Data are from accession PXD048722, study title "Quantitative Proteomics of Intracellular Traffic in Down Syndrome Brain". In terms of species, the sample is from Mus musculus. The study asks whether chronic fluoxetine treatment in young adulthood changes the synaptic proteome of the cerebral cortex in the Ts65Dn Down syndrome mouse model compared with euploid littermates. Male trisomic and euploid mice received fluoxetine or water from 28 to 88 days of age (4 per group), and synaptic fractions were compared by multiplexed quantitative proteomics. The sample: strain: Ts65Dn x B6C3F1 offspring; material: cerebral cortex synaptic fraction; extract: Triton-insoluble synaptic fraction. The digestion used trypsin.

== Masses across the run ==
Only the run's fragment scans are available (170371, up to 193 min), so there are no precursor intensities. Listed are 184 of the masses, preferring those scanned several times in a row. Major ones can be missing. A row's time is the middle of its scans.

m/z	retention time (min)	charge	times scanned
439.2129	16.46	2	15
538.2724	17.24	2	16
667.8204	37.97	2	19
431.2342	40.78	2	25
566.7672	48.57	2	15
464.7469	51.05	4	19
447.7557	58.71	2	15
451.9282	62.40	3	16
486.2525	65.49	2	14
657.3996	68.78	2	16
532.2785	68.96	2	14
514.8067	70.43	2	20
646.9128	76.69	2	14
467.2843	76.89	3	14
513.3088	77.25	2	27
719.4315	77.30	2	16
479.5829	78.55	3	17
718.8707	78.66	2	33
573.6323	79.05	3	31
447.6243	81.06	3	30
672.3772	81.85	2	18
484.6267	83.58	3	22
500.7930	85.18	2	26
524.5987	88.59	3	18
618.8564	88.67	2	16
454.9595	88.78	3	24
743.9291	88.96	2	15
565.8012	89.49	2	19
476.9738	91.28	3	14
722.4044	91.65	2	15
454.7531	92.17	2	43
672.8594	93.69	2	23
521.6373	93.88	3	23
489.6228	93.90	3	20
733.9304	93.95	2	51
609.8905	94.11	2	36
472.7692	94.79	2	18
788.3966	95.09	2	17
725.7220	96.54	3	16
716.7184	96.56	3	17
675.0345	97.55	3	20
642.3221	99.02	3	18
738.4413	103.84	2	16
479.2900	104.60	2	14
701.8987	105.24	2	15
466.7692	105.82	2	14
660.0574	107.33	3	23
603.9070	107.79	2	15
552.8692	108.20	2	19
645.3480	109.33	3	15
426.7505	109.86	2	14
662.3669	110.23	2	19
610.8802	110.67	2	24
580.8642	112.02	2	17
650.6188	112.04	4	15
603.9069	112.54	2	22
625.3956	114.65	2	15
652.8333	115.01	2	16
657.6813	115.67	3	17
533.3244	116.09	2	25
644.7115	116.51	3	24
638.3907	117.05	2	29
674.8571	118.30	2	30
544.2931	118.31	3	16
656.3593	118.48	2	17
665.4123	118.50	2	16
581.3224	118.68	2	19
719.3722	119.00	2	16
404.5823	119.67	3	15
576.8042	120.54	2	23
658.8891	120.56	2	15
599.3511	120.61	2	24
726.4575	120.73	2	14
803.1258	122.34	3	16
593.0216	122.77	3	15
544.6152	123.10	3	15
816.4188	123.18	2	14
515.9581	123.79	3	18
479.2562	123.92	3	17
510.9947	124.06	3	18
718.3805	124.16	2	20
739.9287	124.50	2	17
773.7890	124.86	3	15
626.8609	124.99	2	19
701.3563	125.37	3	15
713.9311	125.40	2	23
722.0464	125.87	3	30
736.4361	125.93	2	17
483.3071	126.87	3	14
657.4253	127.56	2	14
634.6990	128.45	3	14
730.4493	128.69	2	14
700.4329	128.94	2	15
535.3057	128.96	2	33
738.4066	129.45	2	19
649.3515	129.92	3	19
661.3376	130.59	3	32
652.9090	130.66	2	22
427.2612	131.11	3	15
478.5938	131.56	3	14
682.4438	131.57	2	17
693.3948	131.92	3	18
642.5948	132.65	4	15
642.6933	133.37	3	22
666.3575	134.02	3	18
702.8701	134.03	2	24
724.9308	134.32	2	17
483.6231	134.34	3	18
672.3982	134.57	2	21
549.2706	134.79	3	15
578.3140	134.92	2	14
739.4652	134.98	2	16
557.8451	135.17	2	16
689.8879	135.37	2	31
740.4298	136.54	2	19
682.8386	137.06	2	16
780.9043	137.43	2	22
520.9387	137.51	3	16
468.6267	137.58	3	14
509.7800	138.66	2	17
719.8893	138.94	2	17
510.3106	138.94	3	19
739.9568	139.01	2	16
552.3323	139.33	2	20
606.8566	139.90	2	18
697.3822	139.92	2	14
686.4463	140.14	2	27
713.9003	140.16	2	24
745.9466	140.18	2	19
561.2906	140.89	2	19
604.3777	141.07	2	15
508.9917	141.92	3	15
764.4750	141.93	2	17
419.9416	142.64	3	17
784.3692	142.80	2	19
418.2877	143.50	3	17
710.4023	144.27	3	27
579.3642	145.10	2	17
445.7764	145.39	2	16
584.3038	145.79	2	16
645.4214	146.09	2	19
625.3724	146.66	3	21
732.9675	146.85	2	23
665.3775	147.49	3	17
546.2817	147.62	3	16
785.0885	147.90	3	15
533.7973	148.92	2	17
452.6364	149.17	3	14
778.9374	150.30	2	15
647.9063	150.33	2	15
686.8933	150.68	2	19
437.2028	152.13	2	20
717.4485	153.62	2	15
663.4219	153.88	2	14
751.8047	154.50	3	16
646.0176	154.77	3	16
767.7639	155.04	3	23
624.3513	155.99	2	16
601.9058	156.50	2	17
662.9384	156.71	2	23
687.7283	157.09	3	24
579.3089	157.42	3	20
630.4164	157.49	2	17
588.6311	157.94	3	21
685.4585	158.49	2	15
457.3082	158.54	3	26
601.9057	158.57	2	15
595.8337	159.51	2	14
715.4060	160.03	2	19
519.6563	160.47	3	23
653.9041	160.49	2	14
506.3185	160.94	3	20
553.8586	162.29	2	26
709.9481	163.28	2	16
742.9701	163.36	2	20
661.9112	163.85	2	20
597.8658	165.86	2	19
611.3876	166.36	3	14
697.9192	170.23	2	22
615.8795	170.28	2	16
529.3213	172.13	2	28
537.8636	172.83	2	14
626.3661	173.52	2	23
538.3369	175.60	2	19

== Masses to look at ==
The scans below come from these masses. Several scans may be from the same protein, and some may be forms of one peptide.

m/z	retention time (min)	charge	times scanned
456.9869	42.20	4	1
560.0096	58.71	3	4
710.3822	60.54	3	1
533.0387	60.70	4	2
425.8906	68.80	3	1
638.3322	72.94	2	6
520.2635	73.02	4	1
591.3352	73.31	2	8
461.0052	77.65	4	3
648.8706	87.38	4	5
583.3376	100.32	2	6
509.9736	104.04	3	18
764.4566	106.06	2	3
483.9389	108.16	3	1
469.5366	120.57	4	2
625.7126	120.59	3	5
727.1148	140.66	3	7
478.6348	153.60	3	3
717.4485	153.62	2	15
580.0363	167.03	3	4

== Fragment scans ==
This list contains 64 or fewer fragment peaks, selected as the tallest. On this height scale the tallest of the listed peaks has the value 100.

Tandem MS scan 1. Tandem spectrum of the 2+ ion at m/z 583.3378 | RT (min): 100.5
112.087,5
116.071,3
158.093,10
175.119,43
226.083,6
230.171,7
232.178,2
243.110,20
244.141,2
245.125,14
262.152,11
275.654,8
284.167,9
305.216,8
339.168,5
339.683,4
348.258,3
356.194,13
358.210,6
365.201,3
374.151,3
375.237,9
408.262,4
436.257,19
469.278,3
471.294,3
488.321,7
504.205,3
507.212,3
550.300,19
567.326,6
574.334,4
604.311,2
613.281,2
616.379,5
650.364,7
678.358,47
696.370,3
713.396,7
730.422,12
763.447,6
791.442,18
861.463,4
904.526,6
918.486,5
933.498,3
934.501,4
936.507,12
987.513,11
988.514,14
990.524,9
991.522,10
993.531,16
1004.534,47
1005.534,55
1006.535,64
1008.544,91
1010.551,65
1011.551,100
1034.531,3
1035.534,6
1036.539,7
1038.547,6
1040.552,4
What each peak is: 678.358 -> b3, 175.119 -> y1, 436.257 -> b1, 550.300 -> b2, 791.442 -> b4, 245.125 -> y2-NH3, 356.194 -> int. NQL, 730.422 -> y6, 262.152 -> y2, 158.093 -> y1-NH3, 375.237 -> y3, 305.216 -> whole tag, 713.396 -> y6-NH3, 488.321 -> y4, 650.364 -> a3, 904.526 -> b5, 358.210 -> y3-NH3, 763.447 -> a4, 112.087 -> immonium R-NH3, 616.379 -> y5, 408.262 -> a1, 574.334 -> p-H2O(2+), 469.278 -> int. NQLL, 471.294 -> y4-NH3, 244.141 -> y2-H2O
Proposed sequence: [+304.2071]-MNQLLSR
Probability: 99%

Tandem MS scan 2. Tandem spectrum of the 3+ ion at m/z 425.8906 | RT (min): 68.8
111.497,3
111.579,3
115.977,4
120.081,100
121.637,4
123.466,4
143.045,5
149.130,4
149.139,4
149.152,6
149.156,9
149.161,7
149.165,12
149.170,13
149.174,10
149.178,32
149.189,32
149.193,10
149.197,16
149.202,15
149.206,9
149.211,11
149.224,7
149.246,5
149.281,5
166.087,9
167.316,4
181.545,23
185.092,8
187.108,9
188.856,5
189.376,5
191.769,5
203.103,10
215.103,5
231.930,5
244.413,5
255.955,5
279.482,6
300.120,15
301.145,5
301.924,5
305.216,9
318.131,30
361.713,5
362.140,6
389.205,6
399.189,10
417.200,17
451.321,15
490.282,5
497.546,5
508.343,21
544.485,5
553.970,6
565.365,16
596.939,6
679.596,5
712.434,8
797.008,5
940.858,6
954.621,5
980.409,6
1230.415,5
What each peak is: 120.081 -> immonium F, 318.131 -> b3, 508.343 -> y2, 417.200 -> b4, 565.365 -> y3, 300.120 -> b3-H2O, 451.321 -> y1, 203.103 -> b2, 399.189 -> b4-H2O, 305.216 -> whole tag, 185.092 -> b2-H2O, 712.434 -> y4, 389.205 -> a4, 362.140 -> int. DVM[+15.9949]
Proposed sequence: TTDVM[+15.9949]FGGK[+304.2071]
Probability: 99%

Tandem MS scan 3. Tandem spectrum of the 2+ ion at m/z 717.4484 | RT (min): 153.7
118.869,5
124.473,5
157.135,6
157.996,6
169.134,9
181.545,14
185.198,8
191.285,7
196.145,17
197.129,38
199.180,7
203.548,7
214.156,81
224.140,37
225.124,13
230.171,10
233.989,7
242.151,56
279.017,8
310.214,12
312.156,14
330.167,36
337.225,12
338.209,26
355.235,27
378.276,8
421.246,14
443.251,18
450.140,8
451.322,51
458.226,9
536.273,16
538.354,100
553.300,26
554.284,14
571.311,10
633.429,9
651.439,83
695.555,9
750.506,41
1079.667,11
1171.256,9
What each peak is: 538.354 -> y2, 651.439 -> y3, 214.156 -> a2, 242.151 -> b2, 451.322 -> y1, 750.506 -> y4, 224.140 -> b2-H2O, 330.167 -> int. ITD, 355.235 -> b3, 553.300 -> b5-H2O, 338.209 -> b3-NH3, 443.251 -> int. LITD, 554.284 -> b5-NH3, 312.156 -> int. ITD-H2O, 225.124 -> b2-NH3, 337.225 -> b3-H2O, 1079.667 -> y7, 571.311 -> b5, 633.429 -> y3-H2O
Proposed sequence: QLITDLVISK[+304.2071]
Probability: 99%

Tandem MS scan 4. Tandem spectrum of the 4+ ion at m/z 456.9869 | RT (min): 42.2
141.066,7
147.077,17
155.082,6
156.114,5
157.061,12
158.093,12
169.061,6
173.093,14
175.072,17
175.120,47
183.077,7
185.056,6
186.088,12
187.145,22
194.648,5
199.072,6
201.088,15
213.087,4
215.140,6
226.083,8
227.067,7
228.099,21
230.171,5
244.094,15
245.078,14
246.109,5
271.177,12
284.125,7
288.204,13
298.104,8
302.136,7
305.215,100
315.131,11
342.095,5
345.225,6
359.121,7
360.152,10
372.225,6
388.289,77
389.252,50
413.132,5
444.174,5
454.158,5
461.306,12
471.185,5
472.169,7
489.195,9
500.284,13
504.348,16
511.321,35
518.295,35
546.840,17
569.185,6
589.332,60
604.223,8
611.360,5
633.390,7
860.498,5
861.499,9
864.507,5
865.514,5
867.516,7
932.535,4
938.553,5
What each peak is: 305.215 -> whole tag, 589.332 -> y5, 389.252 -> y3, 175.120 -> y1, 518.295 -> y4, 511.321 -> y6(2+), 187.145 -> int. TI-CO, 228.099 -> b3-H2O, 546.840 -> y7(2+), 147.077 -> a2, 175.072 -> b2, 504.348 -> int. AK[+304.2071], 244.094 -> int. NE, 201.088 -> int. EA, 173.093 -> int. EA-CO, 245.078 -> int. ED, 500.284 -> y4-H2O, 288.204 -> y2, 157.061 -> b2-H2O, 186.088 -> int. AN, 271.177 -> y2-NH3, 158.093 -> y1-NH3, 315.131 -> int. ANE, 360.152 -> b4, 489.195 -> b5, 226.083 -> int. NE-H2O, 604.223 -> b6, 227.067 -> int. ED-H2O, 359.121 -> int. NED, 284.125 -> int. AET-H2O, 633.390 -> int. EAK[+304.2071], 302.136 -> int. AET, 472.169 -> b5-NH3, 183.077 -> int. EA-H2O, 372.225 -> y3-NH3, 215.140 -> int. TI, 246.109 -> b3, 611.360 -> y8(2+), 471.185 -> b5-H2O
Proposed sequence: SSANEDEAK[+304.2071]AETIR
Probability: 99%

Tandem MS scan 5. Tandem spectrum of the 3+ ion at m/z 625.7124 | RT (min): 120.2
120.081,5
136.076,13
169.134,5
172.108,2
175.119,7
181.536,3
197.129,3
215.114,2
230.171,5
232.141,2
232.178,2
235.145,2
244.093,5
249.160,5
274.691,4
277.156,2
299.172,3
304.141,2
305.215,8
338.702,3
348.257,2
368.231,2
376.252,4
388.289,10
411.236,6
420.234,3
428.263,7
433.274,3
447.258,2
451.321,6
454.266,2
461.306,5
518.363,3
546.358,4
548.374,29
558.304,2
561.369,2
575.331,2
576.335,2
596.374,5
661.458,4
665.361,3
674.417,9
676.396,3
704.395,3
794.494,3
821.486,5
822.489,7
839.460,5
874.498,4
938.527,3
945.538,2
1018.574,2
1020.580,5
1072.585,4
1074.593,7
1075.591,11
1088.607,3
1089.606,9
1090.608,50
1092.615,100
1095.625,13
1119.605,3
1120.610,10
What each peak is: 548.374 -> y2, 136.076 -> immonium Y, 305.215 -> whole tag, 451.321 -> y1, 596.374 -> b2, 839.460 -> b4, 274.691 -> y2(2+), 661.458 -> y3, 420.234 -> b4(2+), 704.395 -> b9-NH3(2+), 938.527 -> b5
Proposed sequence: YK[+304.2071]QDVYLLPK[+304.2071]
Probability: 99%

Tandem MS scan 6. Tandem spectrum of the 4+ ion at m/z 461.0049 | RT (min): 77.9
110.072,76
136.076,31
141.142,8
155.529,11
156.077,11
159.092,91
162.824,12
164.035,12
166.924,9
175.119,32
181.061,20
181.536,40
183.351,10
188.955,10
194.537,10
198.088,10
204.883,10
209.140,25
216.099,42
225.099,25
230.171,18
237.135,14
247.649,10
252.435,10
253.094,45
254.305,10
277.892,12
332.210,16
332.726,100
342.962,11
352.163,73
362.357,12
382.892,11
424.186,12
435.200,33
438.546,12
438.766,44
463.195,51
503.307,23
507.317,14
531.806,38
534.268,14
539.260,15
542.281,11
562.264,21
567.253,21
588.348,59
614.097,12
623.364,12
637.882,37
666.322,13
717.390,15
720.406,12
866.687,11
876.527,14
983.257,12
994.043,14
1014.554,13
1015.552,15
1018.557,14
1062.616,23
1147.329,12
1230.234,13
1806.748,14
What each peak is: 332.726 -> y3(2+), 159.092 -> immonium W, 110.072 -> immonium H, 352.163 -> int. VDH, 588.348 -> y7(2+), 253.094 -> int. DH, 438.766 -> y5(2+), 216.099 -> b2, 531.806 -> y6(2+), 637.882 -> y8(2+), 175.119 -> y1, 209.140 -> int. HV-CO, 225.099 -> int. DH-CO, 567.253 -> b5, 539.260 -> a5, 876.527 -> y5, 237.135 -> int. HV, 666.322 -> b6, 198.088 -> b2-H2O
Proposed sequence: SQVDHVIWPDGK[+304.2071]R
Probability: 99%

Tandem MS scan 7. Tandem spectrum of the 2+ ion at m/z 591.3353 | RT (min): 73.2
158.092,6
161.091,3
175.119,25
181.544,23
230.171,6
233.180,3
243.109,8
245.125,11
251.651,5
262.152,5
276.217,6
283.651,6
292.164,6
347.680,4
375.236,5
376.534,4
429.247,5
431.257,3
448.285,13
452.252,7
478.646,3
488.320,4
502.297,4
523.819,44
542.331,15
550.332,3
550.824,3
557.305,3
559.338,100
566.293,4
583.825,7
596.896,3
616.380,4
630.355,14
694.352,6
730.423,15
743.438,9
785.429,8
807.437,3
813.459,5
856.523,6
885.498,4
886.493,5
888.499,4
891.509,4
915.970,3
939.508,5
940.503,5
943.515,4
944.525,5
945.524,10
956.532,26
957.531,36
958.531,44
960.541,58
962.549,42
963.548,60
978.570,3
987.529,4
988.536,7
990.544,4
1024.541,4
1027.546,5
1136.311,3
Compared with scan 1, this peptide measures about 15.99 Da heavier. Recurring here: scan 1's y1, y2, y3, y4, y5 and y6. Shifted by that mass: scan 1's b1 to 452.252, b2 to 566.293, b3 to 694.352, b4 to 807.437.
What each peak is: 559.338 -> p-CH4SO(2+), 175.119 -> y1, 730.423 -> y6, 630.355 -> b3-CH4SO, 245.125 -> y2-NH3, 743.438 -> b4-CH4SO, 452.252 -> b1, 856.523 -> b5-CH4SO, 158.092 -> y1-NH3, 694.352 -> b3, 375.236 -> y3, 262.152 -> y2, 616.380 -> y5, 488.320 -> y4, 502.297 -> b2-CH4SO, 566.293 -> b2, 807.437 -> b4
Proposed sequence: [+304.2071]-M[+15.9949]NQLLSR
Probability: 90%

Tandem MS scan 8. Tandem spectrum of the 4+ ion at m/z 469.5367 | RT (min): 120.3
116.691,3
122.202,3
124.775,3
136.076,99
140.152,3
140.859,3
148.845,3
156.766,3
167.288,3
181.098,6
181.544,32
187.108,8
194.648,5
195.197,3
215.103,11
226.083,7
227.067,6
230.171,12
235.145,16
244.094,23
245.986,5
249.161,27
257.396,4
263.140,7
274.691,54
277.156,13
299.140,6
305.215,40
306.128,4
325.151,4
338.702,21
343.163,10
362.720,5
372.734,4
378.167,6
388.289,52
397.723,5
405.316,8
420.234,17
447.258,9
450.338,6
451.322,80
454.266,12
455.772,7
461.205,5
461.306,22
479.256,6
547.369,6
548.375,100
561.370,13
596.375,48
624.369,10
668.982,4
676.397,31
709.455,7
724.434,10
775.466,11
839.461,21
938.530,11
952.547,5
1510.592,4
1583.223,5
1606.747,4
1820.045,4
The same neutral mass as scan 5, in a different charge state and at about the same time. Shared peaks include that scan's b2, b4, b4(2+), b5, y1, y2 and y2(2+).
What each peak is: 548.375 -> y2, 136.076 -> immonium Y, 451.322 -> y1, 274.691 -> y2(2+), 596.375 -> b2, 305.215 -> whole tag, 676.397 -> int. K[+304.2071]QD, 249.161 -> int. YL-CO, 244.094 -> int. QD, 839.461 -> b4, 420.234 -> b4(2+), 235.145 -> int. VY-CO, 561.370 -> int. K[+304.2071]Q, 277.156 -> int. YL, 938.530 -> b5, 775.466 -> int. K[+304.2071]QDV, 215.103 -> int. DV, 724.434 -> b3, 343.163 -> int. QDV, 187.108 -> int. DV-CO, 263.140 -> int. VY, 378.167 -> int. DVY, 362.720 -> b3(2+)
Proposed sequence: YK[+304.2071]QDVYLLPK[+304.2071]
Probability: 99%

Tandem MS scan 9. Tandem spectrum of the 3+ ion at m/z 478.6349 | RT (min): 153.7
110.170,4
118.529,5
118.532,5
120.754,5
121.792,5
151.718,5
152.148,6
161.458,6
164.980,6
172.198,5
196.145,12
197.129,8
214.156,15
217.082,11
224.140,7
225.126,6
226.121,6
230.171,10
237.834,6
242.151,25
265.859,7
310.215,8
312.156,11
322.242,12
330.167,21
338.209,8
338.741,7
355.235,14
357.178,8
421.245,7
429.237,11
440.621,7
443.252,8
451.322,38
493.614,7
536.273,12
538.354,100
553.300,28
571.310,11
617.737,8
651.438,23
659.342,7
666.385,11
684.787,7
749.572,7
The same neutral mass as scan 3, at another charge and at about the same time. Recurring here: scan 3's b2, b3, b5, y1, y2 and y3.
What each peak is: 538.354 -> y2, 451.322 -> y1, 553.300 -> b5-H2O, 242.151 -> b2, 651.438 -> y3, 330.167 -> int. ITD, 214.156 -> a2, 355.235 -> b3, 666.385 -> b6-H2O, 217.082 -> int. TD, 312.156 -> int. ITD-H2O, 429.237 -> int. TDLV, 571.310 -> b5, 443.252 -> int. LITD, 338.209 -> b3-NH3, 224.140 -> b2-H2O, 225.126 -> b2-NH3
Proposed sequence: QLITDLVISK[+304.2071]
Probability: 99%

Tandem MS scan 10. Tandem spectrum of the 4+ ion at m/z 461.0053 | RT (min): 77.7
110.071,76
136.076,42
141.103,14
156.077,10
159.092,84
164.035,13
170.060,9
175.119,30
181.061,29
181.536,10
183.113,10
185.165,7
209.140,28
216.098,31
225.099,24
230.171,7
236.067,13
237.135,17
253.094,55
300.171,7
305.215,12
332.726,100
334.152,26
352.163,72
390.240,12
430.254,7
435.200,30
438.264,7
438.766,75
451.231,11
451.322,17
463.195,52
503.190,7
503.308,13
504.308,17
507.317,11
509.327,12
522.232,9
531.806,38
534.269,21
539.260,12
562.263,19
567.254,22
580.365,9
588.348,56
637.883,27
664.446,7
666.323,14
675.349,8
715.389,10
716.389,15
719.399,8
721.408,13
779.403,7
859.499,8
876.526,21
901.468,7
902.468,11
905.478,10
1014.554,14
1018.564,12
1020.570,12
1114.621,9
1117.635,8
The same precursor as scan 6 and at about the same time. The peaks in common include that scan's b6, y1, y3(2+), y5, y5(2+), y6(2+), y7(2+) and y8(2+).
What each peak is: 332.726 -> y3(2+), 159.092 -> immonium W, 110.071 -> immonium H, 438.766 -> y5(2+), 352.163 -> int. VDH, 588.348 -> y7(2+), 253.094 -> int. DH, 531.806 -> y6(2+), 216.098 -> b2, 175.119 -> y1, 209.140 -> int. HV-CO, 637.883 -> y8(2+), 225.099 -> int. DH-CO, 567.254 -> b5, 876.526 -> y5, 237.135 -> int. HV, 666.323 -> b6, 305.215 -> whole tag, 539.260 -> a5, 390.240 -> y4(2+), 451.231 -> int. VDHV, 859.499 -> y5-NH3, 300.171 -> int. IW, 664.446 -> y3, 430.254 -> y5-NH3(2+), 779.403 -> b7
Proposed sequence: SQVDHVIWPDGK[+304.2071]R
Probability: 99%

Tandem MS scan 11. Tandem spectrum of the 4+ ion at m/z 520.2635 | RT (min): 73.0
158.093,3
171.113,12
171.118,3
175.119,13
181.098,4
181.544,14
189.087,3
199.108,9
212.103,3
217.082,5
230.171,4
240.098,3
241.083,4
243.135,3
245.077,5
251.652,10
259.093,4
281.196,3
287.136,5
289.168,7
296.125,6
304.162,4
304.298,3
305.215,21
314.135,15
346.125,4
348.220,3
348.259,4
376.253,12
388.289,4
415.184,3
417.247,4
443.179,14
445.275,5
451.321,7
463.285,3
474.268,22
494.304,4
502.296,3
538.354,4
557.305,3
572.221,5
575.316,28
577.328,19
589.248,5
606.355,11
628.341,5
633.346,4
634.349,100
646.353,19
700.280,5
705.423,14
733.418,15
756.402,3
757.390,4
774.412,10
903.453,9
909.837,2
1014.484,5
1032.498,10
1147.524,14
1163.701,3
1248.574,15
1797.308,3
What each peak is: 634.349 -> b5, 575.316 -> y5, 474.268 -> y4, 305.215 -> whole tag, 577.328 -> b4, 646.353 -> y6, 314.135 -> int. PTD, 733.418 -> b6, 1248.574 -> y11, 705.423 -> a6, 443.179 -> int. PTDE, 1147.524 -> y10, 175.119 -> y1, 171.113 -> int. GL, 376.253 -> b1, 606.355 -> a5, 1032.498 -> y9, 774.412 -> y7, 903.453 -> y8, 199.108 -> int. PT, 296.125 -> int. PTD-H2O, 1014.484 -> y9-H2O, 217.082 -> int. TD, 445.275 -> b2-H2O, 287.136 -> y2-NH3, 700.280 -> int. PTDEEQ, 572.221 -> int. PTDEE, 245.077 -> int. DE, 628.341 -> y6-H2O, 241.083 -> int. EE-H2O, 304.162 -> y2, 181.098 -> int. PT-H2O, 346.125 -> int. TDE, 417.247 -> y3, 757.390 -> y7-NH3, 348.259 -> a1, 259.093 -> int. EE, 557.305 -> y5-H2O, 243.135 -> int. LE, 463.285 -> b2, 158.093 -> y1-NH3, 502.296 -> b3-H2O, 756.402 -> y7-H2O, 189.087 -> int. TD-CO
Proposed sequence: [+304.2071]-ASGGGVPTDEEQATGLER
Probability: 99%

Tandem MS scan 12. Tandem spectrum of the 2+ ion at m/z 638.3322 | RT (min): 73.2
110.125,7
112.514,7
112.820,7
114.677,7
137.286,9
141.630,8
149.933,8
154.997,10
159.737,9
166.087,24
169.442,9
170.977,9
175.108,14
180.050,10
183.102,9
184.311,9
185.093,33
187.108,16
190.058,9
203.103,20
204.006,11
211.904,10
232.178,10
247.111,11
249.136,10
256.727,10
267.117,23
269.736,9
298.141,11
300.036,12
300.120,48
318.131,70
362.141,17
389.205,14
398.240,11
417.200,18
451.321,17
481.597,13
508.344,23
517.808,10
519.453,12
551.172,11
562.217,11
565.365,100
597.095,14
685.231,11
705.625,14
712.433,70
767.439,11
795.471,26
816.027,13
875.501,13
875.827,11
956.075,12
The same neutral mass as scan 2, at another charge, but 4 min later. The peaks in common include scan 2's b2, b3, b4, y1, y2, y3 and y4.
What each peak is: 565.365 -> y3, 712.433 -> y4, 318.131 -> b3, 300.120 -> b3-H2O, 185.093 -> b2-H2O, 795.471 -> y5-CH4SO, 508.344 -> y2, 203.103 -> b2, 417.200 -> b4, 451.321 -> y1, 362.141 -> int. DVM[+15.9949], 389.205 -> a4, 175.108 -> a2, 247.111 -> int. VM[+15.9949]
Proposed sequence: TTDVM[+15.9949]FGGK[+304.2071]
Probability: 99%

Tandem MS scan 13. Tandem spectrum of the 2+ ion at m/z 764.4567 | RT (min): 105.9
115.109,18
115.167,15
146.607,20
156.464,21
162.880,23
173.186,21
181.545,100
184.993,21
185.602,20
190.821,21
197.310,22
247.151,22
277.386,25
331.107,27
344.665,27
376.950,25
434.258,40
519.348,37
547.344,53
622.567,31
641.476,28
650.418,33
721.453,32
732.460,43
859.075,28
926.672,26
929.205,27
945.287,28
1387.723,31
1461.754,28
What each peak is: 547.344 -> b2, 732.460 -> p-CH4SO(2+), 434.258 -> b1, 519.348 -> a2, 650.418 -> y3, 721.453 -> y4
Proposed sequence: [+304.2071]-EIM[+15.9949]IAAQK[+304.2071]
Probability: 99%

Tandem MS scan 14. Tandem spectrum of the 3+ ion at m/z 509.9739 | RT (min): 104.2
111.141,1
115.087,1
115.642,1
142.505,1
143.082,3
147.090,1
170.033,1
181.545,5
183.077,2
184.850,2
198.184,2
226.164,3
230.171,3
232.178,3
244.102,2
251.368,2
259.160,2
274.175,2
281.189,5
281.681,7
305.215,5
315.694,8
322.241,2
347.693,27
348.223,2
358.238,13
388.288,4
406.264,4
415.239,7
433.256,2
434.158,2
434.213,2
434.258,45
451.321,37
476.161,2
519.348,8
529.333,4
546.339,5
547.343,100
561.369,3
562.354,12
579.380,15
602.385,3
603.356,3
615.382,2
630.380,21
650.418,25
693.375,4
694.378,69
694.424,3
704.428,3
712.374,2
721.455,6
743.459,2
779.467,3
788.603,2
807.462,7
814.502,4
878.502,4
Same neutral mass as scan 13, in a different charge state, but 2 min earlier. Recurring here: that scan's b1, b2, y3 and y4.
What each peak is: 547.343 -> b2, 694.378 -> b3, 434.258 -> b1, 451.321 -> y1, 650.418 -> y3, 630.380 -> b3-CH4SO, 579.380 -> y2, 562.354 -> y2-NH3, 519.348 -> a2, 807.462 -> b4, 281.681 -> y2-NH3(2+), 721.455 -> y4, 305.215 -> whole tag, 529.333 -> b2-H2O, 878.502 -> b5, 814.502 -> b5-CH4SO, 406.264 -> a1, 561.369 -> y2-H2O, 704.428 -> y4-NH3, 143.082 -> int. AA, 779.467 -> a4, 226.164 -> y1(2+), 115.087 -> int. AA-CO
Proposed sequence: [+304.2071]-EIM[+15.9949]IAAQK[+304.2071]
Probability: 99%

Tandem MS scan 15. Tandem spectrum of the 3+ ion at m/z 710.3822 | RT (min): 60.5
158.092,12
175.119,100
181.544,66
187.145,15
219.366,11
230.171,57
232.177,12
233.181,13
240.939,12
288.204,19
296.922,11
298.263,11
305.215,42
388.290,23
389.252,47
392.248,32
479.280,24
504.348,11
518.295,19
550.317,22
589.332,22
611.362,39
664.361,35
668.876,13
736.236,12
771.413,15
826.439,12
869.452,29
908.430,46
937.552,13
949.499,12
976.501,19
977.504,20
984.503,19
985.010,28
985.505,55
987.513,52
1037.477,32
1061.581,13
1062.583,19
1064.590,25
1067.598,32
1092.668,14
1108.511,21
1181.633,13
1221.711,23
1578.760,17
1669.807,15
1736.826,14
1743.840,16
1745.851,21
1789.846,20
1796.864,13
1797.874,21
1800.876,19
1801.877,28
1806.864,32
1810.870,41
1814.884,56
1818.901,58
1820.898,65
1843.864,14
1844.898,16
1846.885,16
Relative to scan 4, the neutral mass is about 304.21 Da heavier. The peaks in common include that scan's y1, y2, y3, y4, y5 and y8(2+). Moved by the same mass: that scan's b2 to 479.280, b3 to 550.317, b4 to 664.361, b6 to 908.430.
What each peak is: 175.119 -> y1, 389.252 -> y3, 908.430 -> b6, 305.215 -> whole tag, 611.362 -> y8(2+), 664.361 -> b4, 392.248 -> b1, 1037.477 -> b7, 869.452 -> y13(2+), 479.280 -> b2, 1221.711 -> y8, 550.317 -> b3, 589.332 -> y5, 1108.511 -> b8, 518.295 -> y4, 288.204 -> y2, 1092.668 -> y7, 668.876 -> y9(2+), 158.092 -> y1-NH3
Proposed sequence: [+304.2071]-SSANEDEAK[+304.2071]AETIR
Probability: 99%

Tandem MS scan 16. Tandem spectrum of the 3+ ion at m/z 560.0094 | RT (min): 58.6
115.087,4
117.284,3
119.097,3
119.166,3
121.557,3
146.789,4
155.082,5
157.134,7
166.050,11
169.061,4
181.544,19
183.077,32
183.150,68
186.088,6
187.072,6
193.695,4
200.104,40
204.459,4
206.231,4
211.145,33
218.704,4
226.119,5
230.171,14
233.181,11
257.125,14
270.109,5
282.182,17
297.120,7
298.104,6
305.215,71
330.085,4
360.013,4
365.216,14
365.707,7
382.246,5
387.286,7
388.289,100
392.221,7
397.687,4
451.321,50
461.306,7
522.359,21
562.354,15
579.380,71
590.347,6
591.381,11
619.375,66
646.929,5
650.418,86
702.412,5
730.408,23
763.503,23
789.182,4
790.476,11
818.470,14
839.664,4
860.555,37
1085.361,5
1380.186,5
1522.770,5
What each peak is: 650.418 -> y4, 305.215 -> whole tag, 579.380 -> y3, 619.375 -> int. GEK[+304.2071], 451.321 -> y1, 200.104 -> b2, 860.555 -> y6, 183.077 -> b2-NH3, 763.503 -> y5, 522.359 -> y2, 282.182 -> int. PLA, 562.354 -> y3-NH3, 257.125 -> b3, 818.470 -> b5, 790.476 -> a5, 646.929 -> y7(2+)
Proposed sequence: AQGEK[+304.2071]PLAGAK[+304.2071]
Probability: 99%

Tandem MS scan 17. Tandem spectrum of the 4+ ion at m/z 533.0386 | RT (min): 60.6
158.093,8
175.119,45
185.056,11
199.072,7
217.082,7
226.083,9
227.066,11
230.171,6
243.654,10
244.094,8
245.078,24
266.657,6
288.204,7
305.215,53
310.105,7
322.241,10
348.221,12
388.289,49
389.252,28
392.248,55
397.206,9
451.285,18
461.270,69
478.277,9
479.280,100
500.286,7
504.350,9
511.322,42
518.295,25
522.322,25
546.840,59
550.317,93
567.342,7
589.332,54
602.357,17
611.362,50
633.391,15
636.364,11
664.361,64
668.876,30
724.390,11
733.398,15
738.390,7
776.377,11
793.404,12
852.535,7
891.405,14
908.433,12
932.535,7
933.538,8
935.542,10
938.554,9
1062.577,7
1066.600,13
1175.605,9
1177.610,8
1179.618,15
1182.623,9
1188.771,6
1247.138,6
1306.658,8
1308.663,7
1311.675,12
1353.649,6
The same neutral mass as scan 15, in a different charge state and at about the same time. Recurring here: that scan's b6, y1, y2, y3, y4, y5, y8(2+) and y9(2+).
What each peak is: 479.280 -> b2, 550.317 -> b3, 461.270 -> b2-H2O, 664.361 -> b4, 546.840 -> y7(2+), 392.248 -> b1, 589.332 -> y5, 305.215 -> whole tag, 611.362 -> y8(2+), 175.119 -> y1, 511.322 -> y6(2+), 668.876 -> y9(2+), 389.252 -> y3, 522.322 -> a3, 518.295 -> y4, 245.078 -> int. ED, 451.285 -> a2, 602.357 -> y8-H2O(2+), 633.391 -> int. EAK[+304.2071], 733.398 -> y10(2+), 891.405 -> b6-NH3, 793.404 -> b5, 908.433 -> b6, 724.390 -> y10-H2O(2+), 227.066 -> int. ED-H2O, 636.364 -> a4, 776.377 -> b5-NH3, 226.083 -> int. NE-H2O, 504.350 -> int. AK[+304.2071], 244.094 -> int. NE, 158.093 -> y1-NH3, 288.204 -> y2, 217.082 -> int. ED-CO, 500.286 -> y4-H2O
Proposed sequence: [+304.2071]-SSANEDEAK[+304.2071]AETIR
Probability: 99%

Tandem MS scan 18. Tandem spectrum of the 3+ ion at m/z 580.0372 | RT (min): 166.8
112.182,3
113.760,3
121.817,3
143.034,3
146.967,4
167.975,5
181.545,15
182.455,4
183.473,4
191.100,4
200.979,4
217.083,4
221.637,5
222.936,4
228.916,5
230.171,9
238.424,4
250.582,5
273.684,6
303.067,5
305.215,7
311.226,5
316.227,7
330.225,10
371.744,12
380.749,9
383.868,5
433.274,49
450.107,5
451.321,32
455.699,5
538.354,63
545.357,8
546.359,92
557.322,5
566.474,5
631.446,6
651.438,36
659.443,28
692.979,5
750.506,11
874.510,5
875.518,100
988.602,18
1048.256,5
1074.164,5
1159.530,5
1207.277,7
Relative to scan 9, this peptide measures about 304.21 Da heavier. The peaks in common include that scan's y1, y2 and y3. Moved by the same mass: scan 9's b2 to 546.359, b3 to 659.443, b5 to 875.518.
What each peak is: 875.518 -> b5, 546.359 -> b2, 538.354 -> y2, 433.274 -> b1, 651.438 -> y3, 451.321 -> y1, 659.443 -> b3, 988.602 -> b6, 750.506 -> y4, 305.215 -> whole tag, 631.446 -> a3, 217.083 -> int. TD
Proposed sequence: [+304.2071]-QLITDLVISK[+304.2071]
Probability: 99%

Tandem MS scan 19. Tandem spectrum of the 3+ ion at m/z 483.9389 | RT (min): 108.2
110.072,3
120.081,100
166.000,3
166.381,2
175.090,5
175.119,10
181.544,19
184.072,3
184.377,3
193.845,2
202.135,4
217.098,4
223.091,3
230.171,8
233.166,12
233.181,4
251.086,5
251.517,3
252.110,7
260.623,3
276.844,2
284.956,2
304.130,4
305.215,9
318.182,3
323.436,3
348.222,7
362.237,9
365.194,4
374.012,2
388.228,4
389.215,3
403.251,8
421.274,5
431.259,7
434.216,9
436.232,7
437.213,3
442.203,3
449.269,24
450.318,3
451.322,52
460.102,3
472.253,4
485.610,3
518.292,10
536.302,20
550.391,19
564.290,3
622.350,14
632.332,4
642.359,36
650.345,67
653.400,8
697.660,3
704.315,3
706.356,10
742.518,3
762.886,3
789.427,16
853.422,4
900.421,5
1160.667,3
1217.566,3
What each peak is: 120.081 -> immonium F, 650.345 -> b4, 451.322 -> y1, 449.269 -> b2, 536.302 -> b3, 550.391 -> y2, 622.350 -> a4, 518.292 -> b3-H2O, 305.215 -> whole tag, 362.237 -> b1, 653.400 -> y3, 431.259 -> b2-H2O, 421.274 -> a2, 900.421 -> b6, 251.086 -> int. FC, 632.332 -> b4-H2O, 223.091 -> int. FC-CO
Proposed sequence: [+304.2071]-GSSNFCVK[+304.2071]
Probability: 99%

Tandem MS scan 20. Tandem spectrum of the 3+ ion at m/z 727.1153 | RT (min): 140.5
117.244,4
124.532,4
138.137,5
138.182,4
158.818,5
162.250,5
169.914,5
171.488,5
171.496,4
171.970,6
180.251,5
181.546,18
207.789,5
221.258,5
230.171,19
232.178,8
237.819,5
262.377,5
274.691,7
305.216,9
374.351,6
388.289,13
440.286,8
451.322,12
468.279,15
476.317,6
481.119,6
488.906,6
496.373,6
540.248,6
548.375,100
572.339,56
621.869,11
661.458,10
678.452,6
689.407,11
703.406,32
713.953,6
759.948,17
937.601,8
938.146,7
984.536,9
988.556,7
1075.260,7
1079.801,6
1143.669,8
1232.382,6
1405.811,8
Relative to scan 8, this peptide measures about 304.21 Da heavier. Shared peaks include that scan's y1, y2 and y2(2+). Moved by the same mass, divided by the ion's charge: scan 8's b4 to 1143.669, b4(2+) to 572.339.
What each peak is: 548.375 -> y2, 572.339 -> b4(2+), 703.406 -> b6(2+), 759.948 -> b7(2+), 468.279 -> b1, 451.322 -> y1, 621.869 -> b5(2+), 661.458 -> y3, 305.216 -> whole tag, 1143.669 -> b4, 440.286 -> a1, 937.601 -> y5, 1405.811 -> b6, 274.691 -> y2(2+)
Proposed sequence: [+304.2071]-YK[+304.2071]QDVYLLPK[+304.2071]
Probability: 99%

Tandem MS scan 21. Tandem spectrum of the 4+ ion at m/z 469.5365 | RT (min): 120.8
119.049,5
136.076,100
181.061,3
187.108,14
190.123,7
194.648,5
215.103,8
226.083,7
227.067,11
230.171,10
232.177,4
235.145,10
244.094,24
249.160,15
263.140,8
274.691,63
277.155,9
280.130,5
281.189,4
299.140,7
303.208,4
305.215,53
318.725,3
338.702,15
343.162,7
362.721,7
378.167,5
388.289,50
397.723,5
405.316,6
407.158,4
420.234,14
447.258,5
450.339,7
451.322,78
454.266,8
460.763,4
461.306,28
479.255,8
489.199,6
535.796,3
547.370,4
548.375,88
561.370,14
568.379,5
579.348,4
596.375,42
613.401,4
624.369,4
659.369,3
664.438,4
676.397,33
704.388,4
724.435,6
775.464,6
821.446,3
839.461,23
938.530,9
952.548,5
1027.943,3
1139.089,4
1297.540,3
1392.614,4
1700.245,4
The same precursor as scan 8. The peaks in common include scan 8's b3, b3(2+), b4, b4(2+), b5, y1, y2 and y2(2+).
What each peak is: 136.076 -> immonium Y, 548.375 -> y2, 451.322 -> y1, 274.691 -> y2(2+), 305.215 -> whole tag, 596.375 -> b2, 676.397 -> int. K[+304.2071]QD, 244.094 -> int. QD, 839.461 -> b4, 249.160 -> int. YL-CO, 187.108 -> int. DV-CO, 420.234 -> b4(2+), 561.370 -> int. K[+304.2071]Q, 235.145 -> int. VY-CO, 938.530 -> b5, 277.155 -> int. YL, 215.103 -> int. DV, 263.140 -> int. VY, 362.721 -> b3(2+), 343.162 -> int. QDV, 724.435 -> b3, 775.464 -> int. K[+304.2071]QDV, 378.167 -> int. DVY, 568.379 -> a2, 579.348 -> b2-NH3, 460.763 -> b5-H2O(2+), 821.446 -> b4-H2O
Proposed sequence: YK[+304.2071]QDVYLLPK[+304.2071]
Probability: 99%

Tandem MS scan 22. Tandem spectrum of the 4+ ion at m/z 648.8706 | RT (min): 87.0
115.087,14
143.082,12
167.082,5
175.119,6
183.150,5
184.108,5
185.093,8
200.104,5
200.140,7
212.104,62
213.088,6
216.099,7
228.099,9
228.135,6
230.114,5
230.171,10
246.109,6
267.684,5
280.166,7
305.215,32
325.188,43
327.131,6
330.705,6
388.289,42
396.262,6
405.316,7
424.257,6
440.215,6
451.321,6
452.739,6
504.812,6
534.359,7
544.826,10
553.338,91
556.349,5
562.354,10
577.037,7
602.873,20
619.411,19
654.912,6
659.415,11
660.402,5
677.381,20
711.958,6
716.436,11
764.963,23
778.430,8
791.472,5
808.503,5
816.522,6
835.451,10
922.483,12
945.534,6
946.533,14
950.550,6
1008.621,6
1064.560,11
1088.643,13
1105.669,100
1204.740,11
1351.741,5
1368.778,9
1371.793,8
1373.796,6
What each peak is: 1105.669 -> y7, 553.338 -> y7(2+), 212.104 -> b3-H2O, 325.188 -> int. PNL, 305.215 -> whole tag, 764.963 -> y11(2+), 602.873 -> y8(2+), 677.381 -> int. K[+304.2071]ED, 115.087 -> a2, 1088.643 -> y7-NH3, 143.082 -> b2, 1064.560 -> b8, 1204.740 -> y8, 659.415 -> y9(2+), 716.436 -> y10(2+), 544.826 -> y7-NH3(2+), 562.354 -> int. K[+304.2071]E, 228.099 -> int. SGT-H2O, 778.430 -> int. TK[+304.2071]ED, 185.093 -> int. PS, 200.140 -> int. NL-CO, 534.359 -> int. TK[+304.2071], 216.099 -> int. ASG, 424.257 -> int. PNLV, 228.135 -> int. NL, 440.215 -> int. DPNL, 504.812 -> y6(2+), 175.119 -> y1, 1008.621 -> y6, 246.109 -> int. SGT, 327.131 -> int. DPN, 213.088 -> int. DP, 808.503 -> y4, 167.082 -> int. PS-H2O, 791.472 -> y4-NH3, 230.114 -> b3
Proposed sequence: AASGTK[+304.2071]EDPNLVPSISNK[+304.2071]R
Probability: 99%

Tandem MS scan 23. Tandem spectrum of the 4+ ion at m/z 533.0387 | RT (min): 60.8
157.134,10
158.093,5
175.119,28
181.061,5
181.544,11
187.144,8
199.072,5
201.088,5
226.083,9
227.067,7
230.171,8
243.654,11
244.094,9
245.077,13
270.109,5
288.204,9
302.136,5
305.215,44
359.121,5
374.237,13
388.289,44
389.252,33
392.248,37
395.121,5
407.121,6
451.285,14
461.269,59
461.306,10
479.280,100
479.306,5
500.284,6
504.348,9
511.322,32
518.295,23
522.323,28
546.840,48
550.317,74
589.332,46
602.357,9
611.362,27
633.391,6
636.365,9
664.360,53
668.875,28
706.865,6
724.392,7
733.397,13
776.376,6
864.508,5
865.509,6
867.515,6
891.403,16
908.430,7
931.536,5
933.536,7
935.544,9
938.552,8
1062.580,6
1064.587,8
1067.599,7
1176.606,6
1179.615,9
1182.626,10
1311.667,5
Same precursor as scan 17 and at about the same time. Recurring here: that scan's y3, y4, y5, y6(2+), y7(2+), y8(2+), y9(2+) and y10(2+).
What each peak is: 479.280 -> b2, 550.317 -> b3, 461.269 -> b2-H2O, 664.360 -> b4, 546.840 -> y7(2+), 589.332 -> y5, 305.215 -> whole tag, 392.248 -> b1, 389.252 -> y3, 511.322 -> y6(2+), 175.119 -> y1, 522.323 -> a3, 668.875 -> y9(2+), 611.362 -> y8(2+), 518.295 -> y4, 891.403 -> b6-NH3, 451.285 -> a2, 245.077 -> int. ED, 733.397 -> y10(2+), 226.083 -> int. NE-H2O, 602.357 -> y8-H2O(2+), 504.348 -> int. AK[+304.2071], 288.204 -> y2, 244.094 -> int. NE, 636.365 -> a4, 227.067 -> int. ED-H2O, 908.430 -> b6, 724.392 -> y10-H2O(2+), 500.284 -> y4-H2O, 633.391 -> int. EAK[+304.2071], 776.376 -> b5-NH3, 158.093 -> y1-NH3, 359.121 -> int. NED, 302.136 -> int. AET, 201.088 -> int. EA
Proposed sequence: [+304.2071]-SSANEDEAK[+304.2071]AETIR
Probability: 99%

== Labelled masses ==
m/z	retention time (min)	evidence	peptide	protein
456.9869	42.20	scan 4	SSANEDEAK[+304.2071]AETIR	Syn2
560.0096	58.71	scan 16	AQGEK[+304.2071]PLAGAK[+304.2071]	Ahcyl1 (or a close relative)
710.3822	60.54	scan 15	[+304.2071]-SSANEDEAK[+304.2071]AETIR	Syn2
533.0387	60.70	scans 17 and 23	[+304.2071]-SSANEDEAK[+304.2071]AETIR	Syn2
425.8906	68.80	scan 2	TTDVM[+15.9949]FGGK[+304.2071]	Ahcyl1
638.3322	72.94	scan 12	TTDVM[+15.9949]FGGK[+304.2071]	Ahcyl1
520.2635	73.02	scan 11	[+304.2071]-ASGGGVPTDEEQATGLER	Cox5b
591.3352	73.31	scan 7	[+304.2071]-M[+15.9949]NQLLSR	Syn2
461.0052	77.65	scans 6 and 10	SQVDHVIWPDGK[+304.2071]R	Ahcyl1 (or a close relative)
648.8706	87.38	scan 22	AASGTK[+304.2071]EDPNLVPSISNK[+304.2071]R	Cox5b
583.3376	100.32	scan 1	[+304.2071]-MNQLLSR	Syn2
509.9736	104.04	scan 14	[+304.2071]-EIM[+15.9949]IAAQK[+304.2071]	Cox5b
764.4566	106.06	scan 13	[+304.2071]-EIM[+15.9949]IAAQK[+304.2071]	Cox5b
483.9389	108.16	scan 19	[+304.2071]-GSSNFCVK[+304.2071]	Ahcyl1
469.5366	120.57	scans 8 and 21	YK[+304.2071]QDVYLLPK[+304.2071]	Ahcyl1 (or a close relative)
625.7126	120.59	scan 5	YK[+304.2071]QDVYLLPK[+304.2071]	Ahcyl1 (or a close relative)
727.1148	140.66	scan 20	[+304.2071]-YK[+304.2071]QDVYLLPK[+304.2071]	Ahcyl1 (or a close relative)
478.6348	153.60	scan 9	QLITDLVISK[+304.2071]	Syn2
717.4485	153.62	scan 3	QLITDLVISK[+304.2071]	Syn2
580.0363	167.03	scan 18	[+304.2071]-QLITDLVISK[+304.2071]	Syn2

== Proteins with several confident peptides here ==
- Scans 1, 3, 4, 7, 9, 15, 17, 18 and 23: 3 peptides of Synapsin-2 (Syn2, Q64332). These scans cover residues 405-421 and 561-574 of its 586 residues.
- Scans 2, 5, 6, 8, 10, 12, 16, 19, 20 and 21: 5 peptides of S-adenosylhomocysteine hydrolase-like protein 1 (Ahcyl1, Q80SW1). These scans cover residues 101-108, 137-147, 304-312, 421-433 and 477-486 of its 530 residues. 3 of the peptides could also come from a close relative.
- Scans 11, 13, 14 and 22: 3 peptides of Cytochrome c oxidase subunit 5B, mitochondrial (Cox5b, P19536). These scans cover residues 31-56 and 68-86 of its 128 residues.